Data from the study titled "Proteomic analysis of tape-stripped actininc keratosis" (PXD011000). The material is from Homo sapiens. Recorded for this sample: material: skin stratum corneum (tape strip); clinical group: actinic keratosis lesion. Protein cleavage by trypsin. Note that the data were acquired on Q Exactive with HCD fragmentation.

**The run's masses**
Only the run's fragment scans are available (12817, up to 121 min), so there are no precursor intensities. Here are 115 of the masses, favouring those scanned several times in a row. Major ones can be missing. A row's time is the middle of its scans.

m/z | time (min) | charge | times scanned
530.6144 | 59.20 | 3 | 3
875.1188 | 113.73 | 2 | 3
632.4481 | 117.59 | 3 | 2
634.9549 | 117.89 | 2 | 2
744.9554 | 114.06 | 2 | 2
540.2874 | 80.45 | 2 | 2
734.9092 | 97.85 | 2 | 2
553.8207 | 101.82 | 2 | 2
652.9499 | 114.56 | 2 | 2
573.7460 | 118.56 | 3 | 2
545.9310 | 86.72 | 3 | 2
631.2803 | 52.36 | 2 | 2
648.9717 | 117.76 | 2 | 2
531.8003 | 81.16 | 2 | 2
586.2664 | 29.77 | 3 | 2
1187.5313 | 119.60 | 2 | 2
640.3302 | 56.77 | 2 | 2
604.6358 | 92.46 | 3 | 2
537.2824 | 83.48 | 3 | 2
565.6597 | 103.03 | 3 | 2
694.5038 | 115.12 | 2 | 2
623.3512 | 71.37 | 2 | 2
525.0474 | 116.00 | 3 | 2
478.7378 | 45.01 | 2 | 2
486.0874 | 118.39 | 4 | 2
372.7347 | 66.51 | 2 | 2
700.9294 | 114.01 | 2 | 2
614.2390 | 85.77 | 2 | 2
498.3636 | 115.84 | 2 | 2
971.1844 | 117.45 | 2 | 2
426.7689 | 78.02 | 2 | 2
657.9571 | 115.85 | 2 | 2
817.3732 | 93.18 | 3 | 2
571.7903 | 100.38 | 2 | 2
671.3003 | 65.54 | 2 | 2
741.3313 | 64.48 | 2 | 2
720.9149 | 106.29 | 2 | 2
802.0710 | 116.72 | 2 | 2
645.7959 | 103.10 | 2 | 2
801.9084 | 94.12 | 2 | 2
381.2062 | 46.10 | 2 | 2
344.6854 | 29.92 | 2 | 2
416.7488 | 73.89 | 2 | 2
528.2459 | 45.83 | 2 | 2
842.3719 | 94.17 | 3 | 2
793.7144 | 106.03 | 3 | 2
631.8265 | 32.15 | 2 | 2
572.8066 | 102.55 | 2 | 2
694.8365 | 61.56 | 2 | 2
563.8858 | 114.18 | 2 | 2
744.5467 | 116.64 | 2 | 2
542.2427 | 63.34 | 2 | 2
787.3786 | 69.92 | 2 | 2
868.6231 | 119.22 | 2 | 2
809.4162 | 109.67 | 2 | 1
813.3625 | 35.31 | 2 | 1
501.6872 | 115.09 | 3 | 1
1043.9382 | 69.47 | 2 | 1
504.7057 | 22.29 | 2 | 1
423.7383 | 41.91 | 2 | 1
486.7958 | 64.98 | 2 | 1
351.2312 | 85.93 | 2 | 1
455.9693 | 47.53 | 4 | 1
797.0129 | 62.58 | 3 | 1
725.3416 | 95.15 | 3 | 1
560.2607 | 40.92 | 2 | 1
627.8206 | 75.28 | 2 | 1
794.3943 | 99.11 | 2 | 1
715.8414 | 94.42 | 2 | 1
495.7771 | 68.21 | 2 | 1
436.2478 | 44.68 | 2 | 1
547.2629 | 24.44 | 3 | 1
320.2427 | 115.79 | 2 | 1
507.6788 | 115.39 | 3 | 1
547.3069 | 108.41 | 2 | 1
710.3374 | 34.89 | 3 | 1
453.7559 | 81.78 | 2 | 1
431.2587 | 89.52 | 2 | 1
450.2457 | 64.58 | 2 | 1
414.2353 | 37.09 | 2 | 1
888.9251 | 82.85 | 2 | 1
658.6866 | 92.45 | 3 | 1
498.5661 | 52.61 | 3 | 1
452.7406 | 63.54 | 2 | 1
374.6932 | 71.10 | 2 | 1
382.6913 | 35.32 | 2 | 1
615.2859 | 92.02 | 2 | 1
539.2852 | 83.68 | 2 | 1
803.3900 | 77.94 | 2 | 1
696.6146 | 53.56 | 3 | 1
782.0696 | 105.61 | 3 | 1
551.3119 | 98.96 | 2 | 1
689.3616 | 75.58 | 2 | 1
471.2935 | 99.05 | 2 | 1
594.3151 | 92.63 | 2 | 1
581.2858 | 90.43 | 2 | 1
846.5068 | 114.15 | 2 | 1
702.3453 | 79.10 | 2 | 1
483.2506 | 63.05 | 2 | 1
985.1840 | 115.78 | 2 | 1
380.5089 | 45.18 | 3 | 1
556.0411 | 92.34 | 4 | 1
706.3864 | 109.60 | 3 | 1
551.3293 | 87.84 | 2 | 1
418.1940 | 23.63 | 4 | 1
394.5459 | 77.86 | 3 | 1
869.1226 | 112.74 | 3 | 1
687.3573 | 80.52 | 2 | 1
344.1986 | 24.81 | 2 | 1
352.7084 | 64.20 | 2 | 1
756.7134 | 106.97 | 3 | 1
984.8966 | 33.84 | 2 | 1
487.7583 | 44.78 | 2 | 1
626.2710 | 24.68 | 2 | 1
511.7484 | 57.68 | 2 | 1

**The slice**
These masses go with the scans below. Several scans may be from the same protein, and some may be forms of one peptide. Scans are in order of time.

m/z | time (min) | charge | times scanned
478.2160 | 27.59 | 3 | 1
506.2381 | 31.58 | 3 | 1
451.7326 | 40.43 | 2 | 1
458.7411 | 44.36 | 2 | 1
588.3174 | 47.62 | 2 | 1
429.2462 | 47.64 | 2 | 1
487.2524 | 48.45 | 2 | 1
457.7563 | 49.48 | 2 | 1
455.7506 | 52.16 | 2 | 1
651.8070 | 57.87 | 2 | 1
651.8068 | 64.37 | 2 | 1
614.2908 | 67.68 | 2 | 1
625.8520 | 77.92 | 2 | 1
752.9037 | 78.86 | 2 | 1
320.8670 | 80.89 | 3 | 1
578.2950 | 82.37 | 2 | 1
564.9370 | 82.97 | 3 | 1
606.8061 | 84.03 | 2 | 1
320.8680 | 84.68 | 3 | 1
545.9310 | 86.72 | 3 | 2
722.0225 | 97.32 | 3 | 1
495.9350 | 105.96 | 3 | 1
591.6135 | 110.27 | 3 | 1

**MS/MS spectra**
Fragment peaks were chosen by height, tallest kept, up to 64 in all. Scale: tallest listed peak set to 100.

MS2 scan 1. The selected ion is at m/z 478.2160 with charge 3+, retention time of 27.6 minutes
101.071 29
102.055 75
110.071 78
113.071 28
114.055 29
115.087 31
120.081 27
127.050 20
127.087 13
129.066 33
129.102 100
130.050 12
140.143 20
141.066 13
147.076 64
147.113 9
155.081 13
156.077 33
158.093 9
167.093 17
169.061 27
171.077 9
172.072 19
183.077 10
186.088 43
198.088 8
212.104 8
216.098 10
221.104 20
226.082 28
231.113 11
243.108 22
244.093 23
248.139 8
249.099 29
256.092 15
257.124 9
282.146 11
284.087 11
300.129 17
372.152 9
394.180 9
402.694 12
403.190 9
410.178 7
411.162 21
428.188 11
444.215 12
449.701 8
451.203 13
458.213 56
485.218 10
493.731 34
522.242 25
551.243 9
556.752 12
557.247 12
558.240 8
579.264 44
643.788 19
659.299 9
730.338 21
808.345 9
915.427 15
Fragment annotation:
y(5): 557.247
b(4): 403.190
y(1)-18: 130.050
b(2)-18: 171.077
Imm-Q: 101.071
Imm-E: 102.055
Potential peptides:
1. TSDVNETQPPQSE picked at isotope +1	tentative
2. GNQQNGSPTDWTK	speculative
Different peptides fit this precursor.

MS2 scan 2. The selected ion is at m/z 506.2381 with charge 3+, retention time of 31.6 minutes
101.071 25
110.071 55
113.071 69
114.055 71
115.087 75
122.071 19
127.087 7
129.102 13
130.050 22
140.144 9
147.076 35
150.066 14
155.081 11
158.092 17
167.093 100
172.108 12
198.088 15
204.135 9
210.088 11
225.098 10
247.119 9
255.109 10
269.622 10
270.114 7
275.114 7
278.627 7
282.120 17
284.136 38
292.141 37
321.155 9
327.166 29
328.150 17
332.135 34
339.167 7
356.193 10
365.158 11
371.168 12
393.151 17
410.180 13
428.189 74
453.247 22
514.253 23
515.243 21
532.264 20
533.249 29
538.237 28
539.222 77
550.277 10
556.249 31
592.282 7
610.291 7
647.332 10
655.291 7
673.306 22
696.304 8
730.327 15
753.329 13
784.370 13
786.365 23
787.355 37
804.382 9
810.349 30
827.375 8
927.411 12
Fragment annotation: -
Potential peptides: no reliable match

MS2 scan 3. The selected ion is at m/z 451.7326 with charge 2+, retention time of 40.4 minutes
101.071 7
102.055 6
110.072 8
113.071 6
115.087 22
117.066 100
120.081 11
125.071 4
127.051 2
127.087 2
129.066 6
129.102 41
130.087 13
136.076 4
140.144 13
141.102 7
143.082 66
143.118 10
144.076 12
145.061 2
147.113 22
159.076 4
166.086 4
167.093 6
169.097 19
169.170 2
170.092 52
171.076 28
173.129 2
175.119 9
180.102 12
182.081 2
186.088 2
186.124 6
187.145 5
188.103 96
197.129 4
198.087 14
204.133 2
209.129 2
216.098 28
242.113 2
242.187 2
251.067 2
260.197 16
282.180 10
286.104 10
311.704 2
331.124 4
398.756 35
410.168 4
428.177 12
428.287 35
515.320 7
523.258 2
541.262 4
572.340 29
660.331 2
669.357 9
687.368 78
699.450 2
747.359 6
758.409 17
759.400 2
Fragment annotation:
y(1): 147.113
y(2): 260.197
y(4): 428.287
y(5): 515.320
y(6): 572.340
y(7): 687.368
y(8): 758.409
b(1): 145.061
b(2): 216.098
b(3): 331.124
y(1)-18: 129.102
y(1)-17: 130.087
y(2)-18: 242.187
y(7)-18: 669.357
b(2)-18: 198.087
a(1): 117.066
a(2): 188.103
internal PA-28: 141.102
internal PA: 169.097
internal GSP: 242.113
internal PAL: 282.180
Potential peptides:
1. [Carbamidomethyl]-SADGSPALK	good

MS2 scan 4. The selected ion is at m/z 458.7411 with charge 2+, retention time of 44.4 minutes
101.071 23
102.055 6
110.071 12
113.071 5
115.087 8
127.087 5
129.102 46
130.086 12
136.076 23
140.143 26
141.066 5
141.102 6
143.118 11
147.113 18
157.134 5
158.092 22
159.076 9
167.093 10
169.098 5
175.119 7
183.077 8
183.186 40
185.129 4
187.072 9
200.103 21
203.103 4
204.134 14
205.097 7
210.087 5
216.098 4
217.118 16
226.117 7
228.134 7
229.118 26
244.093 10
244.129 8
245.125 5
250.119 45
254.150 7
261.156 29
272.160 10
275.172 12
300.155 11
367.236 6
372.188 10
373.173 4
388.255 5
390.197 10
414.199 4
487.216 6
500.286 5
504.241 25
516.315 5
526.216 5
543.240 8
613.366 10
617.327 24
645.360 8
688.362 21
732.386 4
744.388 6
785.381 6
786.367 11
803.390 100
Fragment annotation:
y(1): 147.113
y(2): 261.156
y(3): 390.197
y(4): 504.241
y(5): 617.327
y(6): 688.362
y(7): 803.390
b(2): 229.118
b(3): 300.155
y(1)-18: 129.102
y(1)-17: 130.086
y(2)-17: 244.129
y(3)-18: 372.188
y(3)-17: 373.173
y(4)-17: 487.216
y(7)-18: 785.381
y(7)-17: 786.367
a(3): 272.160
internal DALN: 414.199
Imm-E: 102.055
Potential peptides:
1. IDALNENK	firm

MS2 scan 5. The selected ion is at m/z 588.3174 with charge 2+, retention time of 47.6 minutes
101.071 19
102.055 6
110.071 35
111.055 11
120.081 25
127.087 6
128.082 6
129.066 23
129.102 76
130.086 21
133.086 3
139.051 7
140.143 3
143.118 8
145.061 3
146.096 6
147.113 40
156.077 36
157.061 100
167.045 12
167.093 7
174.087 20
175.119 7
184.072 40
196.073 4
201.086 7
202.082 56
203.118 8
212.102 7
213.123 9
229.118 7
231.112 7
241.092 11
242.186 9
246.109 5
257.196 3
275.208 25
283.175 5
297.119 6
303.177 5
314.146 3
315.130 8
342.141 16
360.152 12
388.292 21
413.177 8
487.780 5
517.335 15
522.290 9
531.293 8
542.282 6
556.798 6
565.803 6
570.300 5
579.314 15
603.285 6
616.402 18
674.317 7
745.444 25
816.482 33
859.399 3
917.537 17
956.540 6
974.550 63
Fragment annotation:
y(1): 147.113
y(2): 275.208
y(3): 388.292
y(4): 517.335
y(5): 616.402
y(6): 745.444
y(7): 816.482
y(8): 917.537
y(9): 974.550
y(9)^2+: 487.780
y(10)^2+: 531.293
b(2): 202.082
b(4): 360.152
y(1)-18: 129.102
y(1)-17: 130.086
y(2)-18: 257.196
y(9)-18: 956.540
y(10)-18^2+: 522.290
b(2)-18: 184.072
b(3)-18: 241.092
b(4)-18: 342.141
b(5)-18: 413.177
a(2): 174.087
prec-18^2+: 579.314
internal SG: 145.061
internal AE: 201.086
internal EV: 229.118
internal LK: 242.186
internal SGT: 246.109
Imm-E: 102.055
Potential peptides:
1. [Carbamidomethyl]-GSGTAEVELKK	good

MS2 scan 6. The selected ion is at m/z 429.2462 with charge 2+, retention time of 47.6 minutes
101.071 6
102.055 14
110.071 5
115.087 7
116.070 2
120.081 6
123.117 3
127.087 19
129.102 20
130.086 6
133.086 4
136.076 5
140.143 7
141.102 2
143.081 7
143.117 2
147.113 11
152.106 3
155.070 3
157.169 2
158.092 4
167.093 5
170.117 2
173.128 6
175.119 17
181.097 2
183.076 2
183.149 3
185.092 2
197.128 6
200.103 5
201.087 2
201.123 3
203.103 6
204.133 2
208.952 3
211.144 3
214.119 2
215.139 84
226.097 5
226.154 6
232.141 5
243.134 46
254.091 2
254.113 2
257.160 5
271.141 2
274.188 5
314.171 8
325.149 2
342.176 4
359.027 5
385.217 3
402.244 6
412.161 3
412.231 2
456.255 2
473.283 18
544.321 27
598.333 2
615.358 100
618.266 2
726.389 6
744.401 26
Fragment annotation:
y(1): 175.119
y(2): 274.188
y(3): 402.244
y(4): 473.283
y(5): 544.321
y(6): 615.358
y(7): 744.401
b(2): 243.134
b(3): 314.171
y(1)-17: 158.092
y(2)-17: 257.160
y(3)-17: 385.217
y(4)-17: 456.255
y(6)-17: 598.333
y(7)-18: 726.389
a(2): 215.139
internal AA-28: 115.087
internal AA: 143.081
internal EA-18: 183.076
internal AQ: 200.103
internal EA: 201.087
internal AAA: 214.119
internal AAQ: 271.141
internal AAAQ: 342.176
Imm-Q: 101.071
Imm-E: 102.055
Potential peptides:
1. LEAAAQVR	firm

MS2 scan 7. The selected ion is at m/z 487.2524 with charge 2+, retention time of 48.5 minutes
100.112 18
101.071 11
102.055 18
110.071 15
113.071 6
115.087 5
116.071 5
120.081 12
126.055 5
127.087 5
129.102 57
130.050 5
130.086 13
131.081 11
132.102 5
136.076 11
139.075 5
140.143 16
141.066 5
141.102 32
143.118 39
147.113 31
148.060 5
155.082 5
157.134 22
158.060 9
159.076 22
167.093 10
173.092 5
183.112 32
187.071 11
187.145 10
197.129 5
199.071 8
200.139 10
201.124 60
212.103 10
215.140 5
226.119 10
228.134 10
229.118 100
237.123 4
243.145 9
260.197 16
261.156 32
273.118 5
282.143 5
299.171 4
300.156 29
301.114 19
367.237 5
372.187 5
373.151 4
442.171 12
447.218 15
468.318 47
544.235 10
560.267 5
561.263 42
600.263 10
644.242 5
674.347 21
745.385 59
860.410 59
Against scan 4, this peptide measures about 57.02 Da heavier. Recurring here: that scan's b(2), b(3), y(1) and y(2). Moved by the same mass: scan 4's y(3) to 447.218, y(4) to 561.263, y(5) to 674.347, y(6) to 745.385, y(7) to 860.410.
Fragment annotation:
y(1): 147.113
y(2): 261.156
y(3): 447.218
y(4): 561.263
y(5): 674.347
y(6): 745.385
y(7): 860.410
b(2): 229.118
b(3): 300.156
y(1)-18: 129.102
y(1)-17: 130.086
y(2)-18: 243.145
y(4)-17: 544.235
b(3)-18: 282.143
a(2): 201.124
internal DA-28: 159.076
internal DA: 187.071
internal LN-28: 200.139
internal LN: 228.134
internal NE[Carbamidomethyl]-28: 273.118
internal ALN: 299.171
internal NE[Carbamidomethyl]: 301.114
Potential peptides:
1. IDALNE[Carbamidomethyl]NK	good

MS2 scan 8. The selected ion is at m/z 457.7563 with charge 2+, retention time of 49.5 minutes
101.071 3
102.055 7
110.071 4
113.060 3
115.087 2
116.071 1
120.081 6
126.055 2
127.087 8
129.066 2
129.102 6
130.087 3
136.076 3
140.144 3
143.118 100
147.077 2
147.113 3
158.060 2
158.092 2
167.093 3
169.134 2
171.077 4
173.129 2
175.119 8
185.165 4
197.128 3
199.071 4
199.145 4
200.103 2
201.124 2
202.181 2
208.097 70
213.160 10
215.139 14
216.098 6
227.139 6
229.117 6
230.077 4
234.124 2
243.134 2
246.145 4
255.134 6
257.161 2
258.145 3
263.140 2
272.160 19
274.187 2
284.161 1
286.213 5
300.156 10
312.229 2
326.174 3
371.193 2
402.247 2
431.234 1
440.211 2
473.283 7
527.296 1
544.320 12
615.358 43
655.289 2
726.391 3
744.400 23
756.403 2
Relative to scan 6, this peptide measures about 57.02 Da heavier. Shared peaks include scan 6's y(1), y(2), y(3), y(4), y(5), y(6) and y(7). Moved by the same mass: that scan's b(2) to 300.156, b(3) to 371.193.
Fragment annotation:
y(1): 175.119
y(2): 274.187
y(3): 402.247
y(4): 473.283
y(5): 544.320
y(6): 615.358
y(7): 744.400
b(2): 300.156
b(3): 371.193
y(1)-17: 158.092
y(2)-17: 257.161
y(5)-17: 527.296
y(7)-18: 726.391
a(1): 143.118
a(2): 272.160
internal AQ: 200.103
Imm-Q: 101.071
Imm-E: 102.055
Potential peptides:
1. [Carbamidomethyl]-LEAAAQVR	good

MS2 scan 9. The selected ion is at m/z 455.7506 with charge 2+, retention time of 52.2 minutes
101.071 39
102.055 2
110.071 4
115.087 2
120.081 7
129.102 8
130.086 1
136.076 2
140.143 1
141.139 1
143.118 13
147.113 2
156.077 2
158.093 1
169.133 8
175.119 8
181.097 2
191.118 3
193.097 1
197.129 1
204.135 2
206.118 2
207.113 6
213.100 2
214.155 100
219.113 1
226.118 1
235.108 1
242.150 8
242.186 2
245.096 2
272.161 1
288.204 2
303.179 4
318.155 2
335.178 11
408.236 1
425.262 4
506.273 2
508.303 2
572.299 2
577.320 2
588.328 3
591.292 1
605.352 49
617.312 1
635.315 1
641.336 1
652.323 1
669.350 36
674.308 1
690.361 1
Fragment annotation:
y(1): 175.119
y(2): 288.204
y(3): 425.262
y(4): 572.299
y(5): 669.350
y(5)^2+: 335.178
b(2): 242.150
y(1)-17: 158.093
y(3)-17: 408.236
y(4)-64: 508.303
y(5)-64: 605.352
y(5)-17: 652.323
y(5)-64^2+: 303.179
a(1): 101.071
a(2): 214.155
internal PM[Oxidation]: 245.096
Imm-H: 110.071
Potential peptides:
1. [Carbamidomethyl]-ALPM[Oxidation]HIR	fair

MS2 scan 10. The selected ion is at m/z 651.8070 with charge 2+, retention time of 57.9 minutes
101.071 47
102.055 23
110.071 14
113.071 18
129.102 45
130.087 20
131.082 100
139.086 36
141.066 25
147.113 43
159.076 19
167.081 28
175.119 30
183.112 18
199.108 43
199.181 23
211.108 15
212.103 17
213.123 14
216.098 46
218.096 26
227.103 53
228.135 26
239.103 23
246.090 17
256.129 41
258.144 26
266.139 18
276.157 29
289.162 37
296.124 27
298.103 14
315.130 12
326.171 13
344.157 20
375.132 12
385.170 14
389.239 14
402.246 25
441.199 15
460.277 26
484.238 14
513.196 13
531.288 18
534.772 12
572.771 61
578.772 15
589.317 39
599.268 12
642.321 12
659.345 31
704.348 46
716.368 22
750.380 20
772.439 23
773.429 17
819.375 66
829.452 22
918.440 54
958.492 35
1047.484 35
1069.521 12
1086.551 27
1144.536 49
Fragment annotation:
y(1): 147.113
y(2): 276.157
y(3): 389.239
y(4): 460.277
y(5): 589.317
y(6): 704.348
y(7): 819.375
y(8): 918.440
y(9): 1047.484
y(10): 1144.536
y(10)^2+: 572.771
b(1): 159.076
b(2): 256.129
b(3): 385.170
b(4): 484.238
b(5): 599.268
y(1)-18: 129.102
y(1)-17: 130.087
y(2)-18: 258.144
a(1): 131.082
a(2): 228.135
internal PE-28: 199.108
internal PE: 227.103
internal PEV: 326.171
internal PEVD: 441.199
Imm-E: 102.055
Potential peptides:
1. [Carbamidomethyl]-TPEVDDEALEK	good

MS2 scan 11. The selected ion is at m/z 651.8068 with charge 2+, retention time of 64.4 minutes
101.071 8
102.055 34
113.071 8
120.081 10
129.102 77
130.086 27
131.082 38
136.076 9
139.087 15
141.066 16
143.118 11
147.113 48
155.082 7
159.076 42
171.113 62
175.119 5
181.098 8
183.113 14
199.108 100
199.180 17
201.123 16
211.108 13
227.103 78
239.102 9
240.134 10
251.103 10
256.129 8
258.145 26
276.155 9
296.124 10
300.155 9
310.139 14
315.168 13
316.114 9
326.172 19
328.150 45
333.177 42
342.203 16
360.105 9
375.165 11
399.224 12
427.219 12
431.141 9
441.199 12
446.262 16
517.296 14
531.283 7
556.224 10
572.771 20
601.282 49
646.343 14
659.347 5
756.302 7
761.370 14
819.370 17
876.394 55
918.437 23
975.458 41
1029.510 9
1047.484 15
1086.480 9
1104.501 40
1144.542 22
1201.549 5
Fragment annotation:
y(1): 147.113
y(2): 333.177
y(3): 446.262
y(4): 517.296
y(5): 646.343
y(6): 761.370
y(7): 876.394
y(8): 975.458
y(9): 1104.501
y(10): 1201.549
y(10)^2+: 601.282
b(2): 199.108
b(3): 328.150
b(4): 427.219
y(1)-18: 129.102
y(1)-17: 130.086
y(2)-18: 315.168
y(9)-18: 1086.480
b(2)-18: 181.098
b(3)-18: 310.139
a(2): 171.113
a(3): 300.155
a(4): 399.224
internal PE: 227.103
internal DEA: 316.114
internal PEV: 326.172
internal DDE: 360.105
internal DDEA: 431.141
internal PEVD: 441.199
internal PEVDD: 556.224
Imm-E: 102.055
Potential peptides:
1. TPEVDDEALE[Carbamidomethyl]K	fair

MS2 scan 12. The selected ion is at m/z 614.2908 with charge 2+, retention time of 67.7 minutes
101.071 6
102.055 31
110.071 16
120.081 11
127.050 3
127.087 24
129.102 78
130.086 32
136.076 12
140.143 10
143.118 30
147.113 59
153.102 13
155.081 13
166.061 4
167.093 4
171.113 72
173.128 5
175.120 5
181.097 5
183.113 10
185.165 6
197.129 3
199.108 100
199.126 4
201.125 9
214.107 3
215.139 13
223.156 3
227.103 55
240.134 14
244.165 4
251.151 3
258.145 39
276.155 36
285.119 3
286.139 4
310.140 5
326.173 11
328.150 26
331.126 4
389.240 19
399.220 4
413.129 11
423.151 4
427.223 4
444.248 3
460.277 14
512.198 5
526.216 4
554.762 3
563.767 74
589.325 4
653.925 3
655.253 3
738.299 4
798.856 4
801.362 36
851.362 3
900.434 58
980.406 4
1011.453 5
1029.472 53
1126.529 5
Fragment annotation:
y(1): 147.113
y(2): 276.155
y(3): 389.240
y(4): 460.277
y(5): 589.325
y(7): 801.362
y(8): 900.434
y(9): 1029.472
y(10): 1126.529
y(10)^2+: 563.767
b(2): 199.108
b(3): 328.150
b(4): 427.223
y(1)-18: 129.102
y(1)-17: 130.086
y(2)-18: 258.145
y(10)-18^2+: 554.762
b(2)-18: 181.097
b(3)-18: 310.140
a(2): 171.113
internal PE: 227.103
internal PEV: 326.173
internal D[Dehydrated]DEA: 413.129
Imm-E: 102.055
Potential peptides:
1. TPEVD[Dehydrated]DEALEK	tentative
2. TPEVDD[Dehydrated]EALEK	tentative
Too few site-determining ions to place the modification firmly.

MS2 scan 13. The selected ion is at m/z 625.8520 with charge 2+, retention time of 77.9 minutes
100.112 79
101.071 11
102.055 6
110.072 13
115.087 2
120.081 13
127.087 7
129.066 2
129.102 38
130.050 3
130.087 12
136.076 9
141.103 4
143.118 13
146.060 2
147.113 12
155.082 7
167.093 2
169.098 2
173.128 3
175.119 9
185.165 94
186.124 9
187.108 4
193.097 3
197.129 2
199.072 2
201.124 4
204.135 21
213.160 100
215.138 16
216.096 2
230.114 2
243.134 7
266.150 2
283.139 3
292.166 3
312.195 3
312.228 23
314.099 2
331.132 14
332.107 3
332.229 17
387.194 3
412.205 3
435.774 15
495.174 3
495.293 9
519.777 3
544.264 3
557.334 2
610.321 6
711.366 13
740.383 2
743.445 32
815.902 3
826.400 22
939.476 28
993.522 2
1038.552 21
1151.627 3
Fragment annotation:
y(1): 147.113
y(2): 332.229
y(3): 495.293
y(4): 610.321
y(5): 711.366
y(6): 826.400
y(7): 939.476
y(8): 1038.552
y(8)^2+: 519.777
y(9): 1151.627
b(2): 213.160
b(3): 312.228
y(1)-18: 129.102
y(1)-17: 130.087
a(2): 185.165
internal DTD-18: 314.099
internal DTD: 332.107
internal DTDY: 495.174
Imm-Y: 136.076
Potential peptides:
1. VLVLDTDYK[Carbamidomethyl]K	tentative
2. VLVLDTDYKK[Carbamidomethyl]	speculative
Too few site-determining ions to place the modification firmly.

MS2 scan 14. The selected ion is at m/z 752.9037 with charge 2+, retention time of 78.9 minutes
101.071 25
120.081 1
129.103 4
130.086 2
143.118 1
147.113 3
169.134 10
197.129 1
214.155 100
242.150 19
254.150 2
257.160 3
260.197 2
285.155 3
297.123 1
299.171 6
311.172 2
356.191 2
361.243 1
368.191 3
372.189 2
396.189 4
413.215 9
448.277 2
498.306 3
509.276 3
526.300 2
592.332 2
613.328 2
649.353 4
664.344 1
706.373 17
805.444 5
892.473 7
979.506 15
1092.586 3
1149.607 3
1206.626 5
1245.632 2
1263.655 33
Fragment annotation:
y(1): 147.113
y(2): 260.197
y(3): 361.243
y(4): 448.277
y(6): 592.332
y(7): 649.353
y(8): 706.373
y(9): 805.444
y(10): 892.473
y(11): 979.506
y(12): 1092.586
y(13): 1149.607
y(14): 1206.626
y(15): 1263.655
b(2): 242.150
b(3): 299.171
b(4): 356.191
b(5): 413.215
b(6): 526.300
b(7): 613.328
y(1)-18: 129.103
y(1)-17: 130.086
y(15)-18: 1245.632
a(1): 101.071
a(2): 214.155
a(6): 498.306
internal IGGG: 285.155
Potential peptides:
1. [Carbamidomethyl]-AIGGGLSSVGGGSSTIK	tentative

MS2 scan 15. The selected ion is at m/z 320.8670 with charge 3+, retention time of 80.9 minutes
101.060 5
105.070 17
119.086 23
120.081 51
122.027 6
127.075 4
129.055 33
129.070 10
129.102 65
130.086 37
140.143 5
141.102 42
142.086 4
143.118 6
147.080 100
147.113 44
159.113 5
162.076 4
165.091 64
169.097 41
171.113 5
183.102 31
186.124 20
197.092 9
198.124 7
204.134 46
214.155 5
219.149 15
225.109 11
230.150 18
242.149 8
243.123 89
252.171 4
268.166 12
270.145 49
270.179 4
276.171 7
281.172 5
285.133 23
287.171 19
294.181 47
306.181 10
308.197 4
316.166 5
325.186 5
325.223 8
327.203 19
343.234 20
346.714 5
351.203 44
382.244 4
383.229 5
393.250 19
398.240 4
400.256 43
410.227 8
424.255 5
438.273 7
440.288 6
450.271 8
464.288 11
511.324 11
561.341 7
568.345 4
Fragment annotation:
y(1): 147.113
y(2): 294.181
y(3): 393.250
y(4): 464.288
y(5): 561.341
y(5)^2+: 281.172
b(2): 287.171
b(3): 400.256
b(5): 568.345
y(1)-18: 129.102
y(1)-17: 130.086
y(2)-18: 276.171
b(2)-17: 270.145
b(3)-18: 382.244
b(3)-17: 383.229
internal PAV: 268.166
Imm-F: 120.081
Potential peptides:
1. [Carbamidomethyl]-TKIPAVFK	tentative
2. TK[Carbamidomethyl]IPAVFK	speculative
Too few site-determining ions to place the modification firmly.

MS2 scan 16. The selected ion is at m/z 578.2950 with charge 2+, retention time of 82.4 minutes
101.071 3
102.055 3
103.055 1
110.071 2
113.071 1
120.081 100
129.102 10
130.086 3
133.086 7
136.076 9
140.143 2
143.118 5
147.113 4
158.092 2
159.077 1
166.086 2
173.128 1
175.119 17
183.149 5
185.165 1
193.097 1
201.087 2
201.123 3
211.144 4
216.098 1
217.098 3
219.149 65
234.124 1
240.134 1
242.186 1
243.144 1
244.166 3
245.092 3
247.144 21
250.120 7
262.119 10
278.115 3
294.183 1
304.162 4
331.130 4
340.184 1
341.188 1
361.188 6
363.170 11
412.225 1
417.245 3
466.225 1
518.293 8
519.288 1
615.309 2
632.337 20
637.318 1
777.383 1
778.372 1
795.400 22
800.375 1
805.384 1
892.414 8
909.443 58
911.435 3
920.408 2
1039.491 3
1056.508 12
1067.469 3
Fragment annotation:
y(1): 175.119
y(2): 304.162
y(3): 417.245
y(4): 518.293
y(5): 632.337
y(6): 795.400
y(7): 909.443
y(8): 1056.508
b(2): 247.144
b(3): 361.188
y(1)-17: 158.092
y(5)-17: 615.309
y(6)-18: 777.383
y(6)-17: 778.372
y(7)-17: 892.414
y(8)-17: 1039.491
a(2): 219.149
internal NT: 216.098
internal FN-28: 234.124
internal NY-28: 250.120
internal FN: 262.119
internal NY: 278.115
Imm-E: 102.055
Imm-F: 120.081
Imm-Y: 136.076
Potential peptides:
1. VFNYNTLER	firm

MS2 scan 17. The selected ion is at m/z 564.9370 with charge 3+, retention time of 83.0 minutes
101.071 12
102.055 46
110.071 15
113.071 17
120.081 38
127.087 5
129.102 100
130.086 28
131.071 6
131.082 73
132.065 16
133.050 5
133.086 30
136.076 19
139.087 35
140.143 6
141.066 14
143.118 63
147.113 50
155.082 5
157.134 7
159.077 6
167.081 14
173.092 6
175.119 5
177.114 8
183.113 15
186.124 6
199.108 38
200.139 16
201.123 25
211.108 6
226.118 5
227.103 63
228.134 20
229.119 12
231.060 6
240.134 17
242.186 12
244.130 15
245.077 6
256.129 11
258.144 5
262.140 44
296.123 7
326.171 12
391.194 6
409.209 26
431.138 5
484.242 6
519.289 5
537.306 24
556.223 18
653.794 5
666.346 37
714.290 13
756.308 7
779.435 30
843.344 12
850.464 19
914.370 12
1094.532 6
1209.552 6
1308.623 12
Compared with scan 10, the neutral mass is about 390.19 Da heavier. Recurring here: that scan's b(1), b(2), b(4) and y(1). Shifted by that mass: scan 10's y(2) to 666.346 (y(5) here), y(3) to 779.435 (y(6) here), y(4) to 850.464 (y(7) here), y(6) to 1094.532 (y(9) here), y(7) to 1209.552 (y(10) here).
Fragment annotation:
y(1): 147.113
y(2): 262.140
y(3): 409.209
y(4): 537.306
y(5): 666.346
y(6): 779.435
y(7): 850.464
y(9): 1094.532
y(10): 1209.552
y(11): 1308.623
b(1): 159.077
b(2): 256.129
b(4): 484.242
b(6): 714.290
b(7): 843.344
b(8): 914.370
y(1)-18: 129.102
y(1)-17: 130.086
y(2)-18: 244.130
y(3)-18: 391.194
y(4)-18: 519.289
a(1): 131.082
a(2): 228.134
internal PE-28: 199.108
internal EV-28: 201.123
internal EV-18: 211.108
internal PE: 227.103
internal EV: 229.119
internal DD: 231.060
internal EK-18: 240.134
internal DE: 245.077
internal EK: 258.144
internal PEV: 326.171
internal DDEA: 431.138
internal PEVDD: 556.223
Imm-E: 102.055
Imm-F: 120.081
Potential peptides:
1. [Carbamidomethyl]-TPEVDDEALEKFDK	fair

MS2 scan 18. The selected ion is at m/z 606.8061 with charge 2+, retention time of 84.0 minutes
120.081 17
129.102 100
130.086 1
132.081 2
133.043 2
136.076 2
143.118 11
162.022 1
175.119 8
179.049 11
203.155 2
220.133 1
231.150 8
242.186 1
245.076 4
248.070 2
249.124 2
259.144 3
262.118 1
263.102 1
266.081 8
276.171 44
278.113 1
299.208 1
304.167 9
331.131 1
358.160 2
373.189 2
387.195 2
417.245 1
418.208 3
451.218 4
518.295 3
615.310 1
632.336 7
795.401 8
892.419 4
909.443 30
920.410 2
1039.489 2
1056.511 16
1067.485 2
Against scan 16, the neutral mass is about 57.02 Da heavier. Recurring here: that scan's y(1), y(3), y(4), y(5), y(6) and y(8). Moved by the same mass: scan 16's b(2) to 304.167, b(3) to 418.208.
Fragment annotation:
y(1): 175.119
y(3): 417.245
y(4): 518.295
y(5): 632.336
y(6): 795.401
y(8): 1056.511
b(2): 304.167
b(3): 418.208
b(7): 909.443
y(5)-17: 615.310
y(8)-17: 1039.489
b(7)-17: 892.419
a(1): 129.102
a(2): 276.171
internal FN: 262.118
internal NY: 278.113
Imm-F: 120.081
Imm-Y: 136.076
Potential peptides:
1. [Carbamidomethyl]-VFNYNTLER	good

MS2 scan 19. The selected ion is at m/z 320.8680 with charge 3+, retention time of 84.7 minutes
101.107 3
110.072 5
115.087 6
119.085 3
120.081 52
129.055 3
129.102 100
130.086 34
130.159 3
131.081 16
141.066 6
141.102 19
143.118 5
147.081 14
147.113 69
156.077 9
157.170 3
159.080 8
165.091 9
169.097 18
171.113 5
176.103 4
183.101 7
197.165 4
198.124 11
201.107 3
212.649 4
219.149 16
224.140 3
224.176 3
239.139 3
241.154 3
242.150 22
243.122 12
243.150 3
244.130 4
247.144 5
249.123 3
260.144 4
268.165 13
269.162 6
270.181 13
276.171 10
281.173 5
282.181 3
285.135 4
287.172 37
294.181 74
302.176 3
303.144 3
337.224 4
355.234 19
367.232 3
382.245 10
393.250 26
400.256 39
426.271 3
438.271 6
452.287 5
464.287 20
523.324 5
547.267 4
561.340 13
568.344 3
Fragment annotation:
y(1): 147.113
y(2): 294.181
y(3): 393.250
y(4): 464.287
y(5): 561.340
y(5)^2+: 281.173
b(2): 287.172
b(3): 400.256
b(5): 568.344
y(1)-18: 129.102
y(1)-17: 130.086
y(2)-18: 276.171
b(2)-18: 269.162
b(3)-18: 382.245
a(1): 131.081
internal PA-28: 141.102
internal AV-28: 143.118
internal PA: 169.097
internal AV: 171.113
internal VF-28: 219.149
internal VF: 247.144
internal PAV: 268.165
internal IPA: 282.181
Imm-K: 101.107
Imm-F: 120.081
Potential peptides:
1. [Carbamidomethyl]-TKIPAVFK	fair

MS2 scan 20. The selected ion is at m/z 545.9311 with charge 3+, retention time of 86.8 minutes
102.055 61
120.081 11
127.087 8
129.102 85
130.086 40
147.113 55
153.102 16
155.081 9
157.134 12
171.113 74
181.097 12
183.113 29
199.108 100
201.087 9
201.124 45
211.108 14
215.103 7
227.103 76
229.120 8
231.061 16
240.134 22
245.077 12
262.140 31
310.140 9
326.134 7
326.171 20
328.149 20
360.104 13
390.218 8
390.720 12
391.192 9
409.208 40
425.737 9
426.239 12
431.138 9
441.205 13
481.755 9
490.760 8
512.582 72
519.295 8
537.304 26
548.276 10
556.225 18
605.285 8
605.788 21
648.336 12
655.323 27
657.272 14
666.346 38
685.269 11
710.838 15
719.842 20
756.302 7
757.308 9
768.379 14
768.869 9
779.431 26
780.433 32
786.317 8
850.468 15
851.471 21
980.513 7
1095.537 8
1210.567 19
Fragment annotation:
y(1): 147.113
y(2): 262.140
y(3): 409.208
y(4): 537.304
y(5): 666.346
y(6): 779.431
y(6)^2+: 390.218
y(7): 850.468
y(7)^2+: 425.737
y(10)^2+: 605.285
b(2): 199.108
b(3): 328.149
b(6): 657.272
b(7): 786.317
y(1)-18: 129.102
y(1)-17: 130.086
y(4)-18: 519.295
y(5)-18: 648.336
b(2)-18: 181.097
b(3)-18: 310.140
a(2): 171.113
internal EA: 201.087
internal EV-28: 201.124
internal EV-18: 211.108
internal VD: 215.103
internal PE: 227.103
internal EV: 229.120
internal DD: 231.061
internal DE: 245.077
internal PEV: 326.171
internal DDE: 360.104
internal DDEA: 431.138
internal PEVDD: 556.225
internal PEVDDE: 685.269
Imm-E: 102.055
Imm-F: 120.081
Potential peptides:
1. TPEVDDEALEKFDK	firm

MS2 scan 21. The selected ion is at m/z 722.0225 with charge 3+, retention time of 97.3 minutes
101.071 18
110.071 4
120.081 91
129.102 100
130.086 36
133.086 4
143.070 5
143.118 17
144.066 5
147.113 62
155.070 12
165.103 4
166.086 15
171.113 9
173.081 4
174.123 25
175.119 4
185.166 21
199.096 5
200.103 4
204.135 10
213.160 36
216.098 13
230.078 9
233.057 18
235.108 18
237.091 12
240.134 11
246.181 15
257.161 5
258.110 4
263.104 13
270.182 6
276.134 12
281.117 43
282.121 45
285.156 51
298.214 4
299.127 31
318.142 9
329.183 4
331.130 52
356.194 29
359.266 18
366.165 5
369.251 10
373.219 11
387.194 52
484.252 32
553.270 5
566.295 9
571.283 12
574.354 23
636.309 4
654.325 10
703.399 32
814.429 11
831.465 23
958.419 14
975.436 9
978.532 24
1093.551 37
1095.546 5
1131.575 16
Fragment annotation:
y(1): 147.113
y(2): 246.181
y(3): 359.266
y(5): 574.354
y(6): 703.399
y(7): 831.465
y(8): 978.532
y(9): 1093.551
b(2): 285.156
b(3): 356.194
b(4): 484.252
b(5): 571.283
b(9): 958.419
y(1)-17: 130.086
y(7)-17: 814.429
b(5)-18: 553.270
b(6)-18: 654.325
a(1): 129.102
a(2): 257.161
internal GL-28: 143.118
internal GL: 171.113
internal LV-28: 185.166
internal QA: 200.103
internal LV: 213.160
internal QS: 216.098
internal ND: 230.078
internal DF-28: 235.108
internal QE: 258.110
internal DF: 263.104
internal FQ: 276.134
internal SQL: 329.183
Imm-Q: 101.071
Imm-F: 120.081
Potential peptides:
1. [Carbamidomethyl]-VQAQSTNDGLDFQESQLVK	fair

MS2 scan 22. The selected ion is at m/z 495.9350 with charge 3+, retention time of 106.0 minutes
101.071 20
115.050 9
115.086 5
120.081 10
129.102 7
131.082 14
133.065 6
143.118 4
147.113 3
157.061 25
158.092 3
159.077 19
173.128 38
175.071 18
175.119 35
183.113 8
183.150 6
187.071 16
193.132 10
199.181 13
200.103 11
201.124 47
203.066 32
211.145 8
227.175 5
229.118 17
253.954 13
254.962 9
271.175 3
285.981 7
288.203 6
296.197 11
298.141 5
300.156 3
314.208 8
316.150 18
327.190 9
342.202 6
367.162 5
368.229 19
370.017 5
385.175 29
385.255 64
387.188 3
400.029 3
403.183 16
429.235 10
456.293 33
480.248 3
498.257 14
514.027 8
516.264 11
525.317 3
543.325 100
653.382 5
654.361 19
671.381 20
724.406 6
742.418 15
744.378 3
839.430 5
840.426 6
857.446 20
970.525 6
Fragment annotation:
y(1): 175.119
y(2): 288.203
y(3): 385.255
y(3)^2+: 193.132
y(4): 456.293
y(5): 543.325
y(6): 671.381
y(7): 742.418
y(8): 857.446
y(9): 970.525
b(2): 203.066
b(3): 316.150
b(4): 403.183
b(5): 516.264
b(7): 744.378
y(1)-17: 158.092
y(2)-17: 271.175
y(3)-17: 368.229
y(5)-18: 525.317
y(6)-17: 654.361
y(6)-18^2+: 327.190
y(7)-18: 724.406
y(8)-18: 839.430
y(8)-17: 840.426
b(3)-18: 298.141
b(4)-18: 385.175
b(5)-18: 498.257
a(2): 175.071
internal SA-28: 131.082
internal SA: 159.077
internal IS-28: 173.128
internal IS-18: 183.113
internal PL-28: 183.150
internal DA: 187.071
internal LL-28: 199.181
internal AQ: 200.103
internal IS: 201.124
internal PL: 211.145
internal LL: 227.175
internal DI: 229.118
internal ISL-18: 296.197
internal LDA: 300.156
internal ISL: 314.208
internal LLD: 342.202
internal DISL: 429.235
Imm-Q: 101.071
Potential peptides:
1. SDISLLDAQSAPLR	firm

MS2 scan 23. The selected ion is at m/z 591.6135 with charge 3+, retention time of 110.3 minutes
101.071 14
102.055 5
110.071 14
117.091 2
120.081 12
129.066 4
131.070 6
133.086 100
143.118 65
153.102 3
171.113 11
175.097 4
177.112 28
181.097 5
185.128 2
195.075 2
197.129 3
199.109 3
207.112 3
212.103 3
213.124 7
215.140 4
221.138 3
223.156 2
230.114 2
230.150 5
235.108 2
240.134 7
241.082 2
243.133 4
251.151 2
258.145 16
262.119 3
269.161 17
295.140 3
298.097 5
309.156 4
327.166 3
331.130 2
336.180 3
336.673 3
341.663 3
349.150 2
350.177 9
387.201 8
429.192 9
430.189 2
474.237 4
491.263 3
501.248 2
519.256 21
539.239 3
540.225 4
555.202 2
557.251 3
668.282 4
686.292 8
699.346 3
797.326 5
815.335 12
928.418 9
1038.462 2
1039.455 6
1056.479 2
Fragment annotation:
y(2): 269.161
y(3): 429.192
y(4): 557.251
y(5): 686.292
y(6): 815.335
y(7): 928.418
y(8): 1056.479
b(1): 171.113
b(2): 258.145
b(4): 519.256
y(2)-18: 251.151
y(4)-18: 539.239
y(4)-17: 540.225
y(5)-18: 668.282
y(6)-18: 797.326
y(8)-18: 1038.462
y(8)-17: 1039.455
b(2)-18: 240.134
b(3)-18: 387.201
b(4)-18: 501.248
b(6)-18: 699.346
a(1): 143.118
a(2): 230.150
a(4): 491.263
internal PT-18: 181.097
internal PT: 199.109
internal SF-28: 207.112
internal NP: 212.103
internal LE-28: 215.140
internal TQ: 230.114
internal SF: 235.108
internal LE: 243.133
internal FN: 262.119
internal C[Carbamidomethyl]H: 298.097
internal PTQ-18: 309.156
internal PTQ: 327.166
internal SFN: 349.150
internal EQC[Carbamidomethyl]H: 555.202
Imm-Q: 101.071
Imm-E: 102.055
Imm-H: 110.071
Imm-F: 120.081
Potential peptides:
1. [Carbamidomethyl]-LSFNPTQLEEQC[Carbamidomethyl]HI	good

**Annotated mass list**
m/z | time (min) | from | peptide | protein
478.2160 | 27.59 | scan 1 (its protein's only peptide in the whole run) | TSDVNETQPPQSE picked at isotope +1 (only a guess) | MYH10, if the peptide is right (rests on one peptide)
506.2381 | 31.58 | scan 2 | no label | -
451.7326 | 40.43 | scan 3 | [Carbamidomethyl]-SADGSPALK | GSS
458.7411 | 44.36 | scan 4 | IDALNENK | LGB of Bos taurus, a contaminant
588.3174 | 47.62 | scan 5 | [Carbamidomethyl]-GSGTAEVELKK | PKM
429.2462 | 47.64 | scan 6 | LEAAAQVR | NPEPPS (or a close relative)
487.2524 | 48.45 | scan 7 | IDALNE[Carbamidomethyl]NK | LGB of Bos taurus, a contaminant
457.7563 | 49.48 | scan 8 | [Carbamidomethyl]-LEAAAQVR | NPEPPS (or a close relative)
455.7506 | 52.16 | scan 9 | [Carbamidomethyl]-ALPM[Oxidation]HIR (uncertain) | LGB of Bos taurus, a contaminant, if the peptide is right
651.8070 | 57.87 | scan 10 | [Carbamidomethyl]-TPEVDDEALEK | LGB of Bos taurus, a contaminant
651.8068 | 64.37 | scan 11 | TPEVDDEALE[Carbamidomethyl]K (uncertain) | LGB of Bos taurus, a contaminant, if the peptide is right
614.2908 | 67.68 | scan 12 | TPEVD[Dehydrated]DEALEK (site uncertain) | LGB of Bos taurus, a contaminant
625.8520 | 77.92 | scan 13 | VLVLDTDYK[Carbamidomethyl]K (uncertain) | LGB of Bos taurus, a contaminant, if the peptide is right
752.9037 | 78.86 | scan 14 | [Carbamidomethyl]-AIGGGLSSVGGGSSTIK (uncertain) | KRT6A (or a close relative), if the peptide is right
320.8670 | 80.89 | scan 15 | [Carbamidomethyl]-TKIPAVFK (uncertain) | LGB of Bos taurus, a contaminant, if the peptide is right
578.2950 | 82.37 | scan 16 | VFNYNTLER | COPB2
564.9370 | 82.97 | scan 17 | [Carbamidomethyl]-TPEVDDEALEKFDK (uncertain) | LGB of Bos taurus, a contaminant, if the peptide is right
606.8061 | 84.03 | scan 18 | [Carbamidomethyl]-VFNYNTLER | COPB2
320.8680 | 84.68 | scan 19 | [Carbamidomethyl]-TKIPAVFK (uncertain) | LGB of Bos taurus, a contaminant, if the peptide is right
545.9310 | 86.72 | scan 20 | TPEVDDEALEKFDK | LGB of Bos taurus, a contaminant
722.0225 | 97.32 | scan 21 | [Carbamidomethyl]-VQAQSTNDGLDFQESQLVK (uncertain) | NEU2, if the peptide is right
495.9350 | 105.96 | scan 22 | SDISLLDAQSAPLR | LGB of Bos taurus, a contaminant
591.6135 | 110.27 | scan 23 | [Carbamidomethyl]-LSFNPTQLEEQC[Carbamidomethyl]HI | LGB of Bos taurus, a contaminant

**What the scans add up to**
- Scans 4, 7, 10, 12, 20, 22 and 23: 5 peptides of Beta-lactoglobulin (LGB, P02754, Bos taurus), a common contaminant. These scans cover residues 43-56, 100-107, 141-154 and 165-178 of its 178 residues. Scans 9, 11, 13, 15, 17 and 19 may belong here too.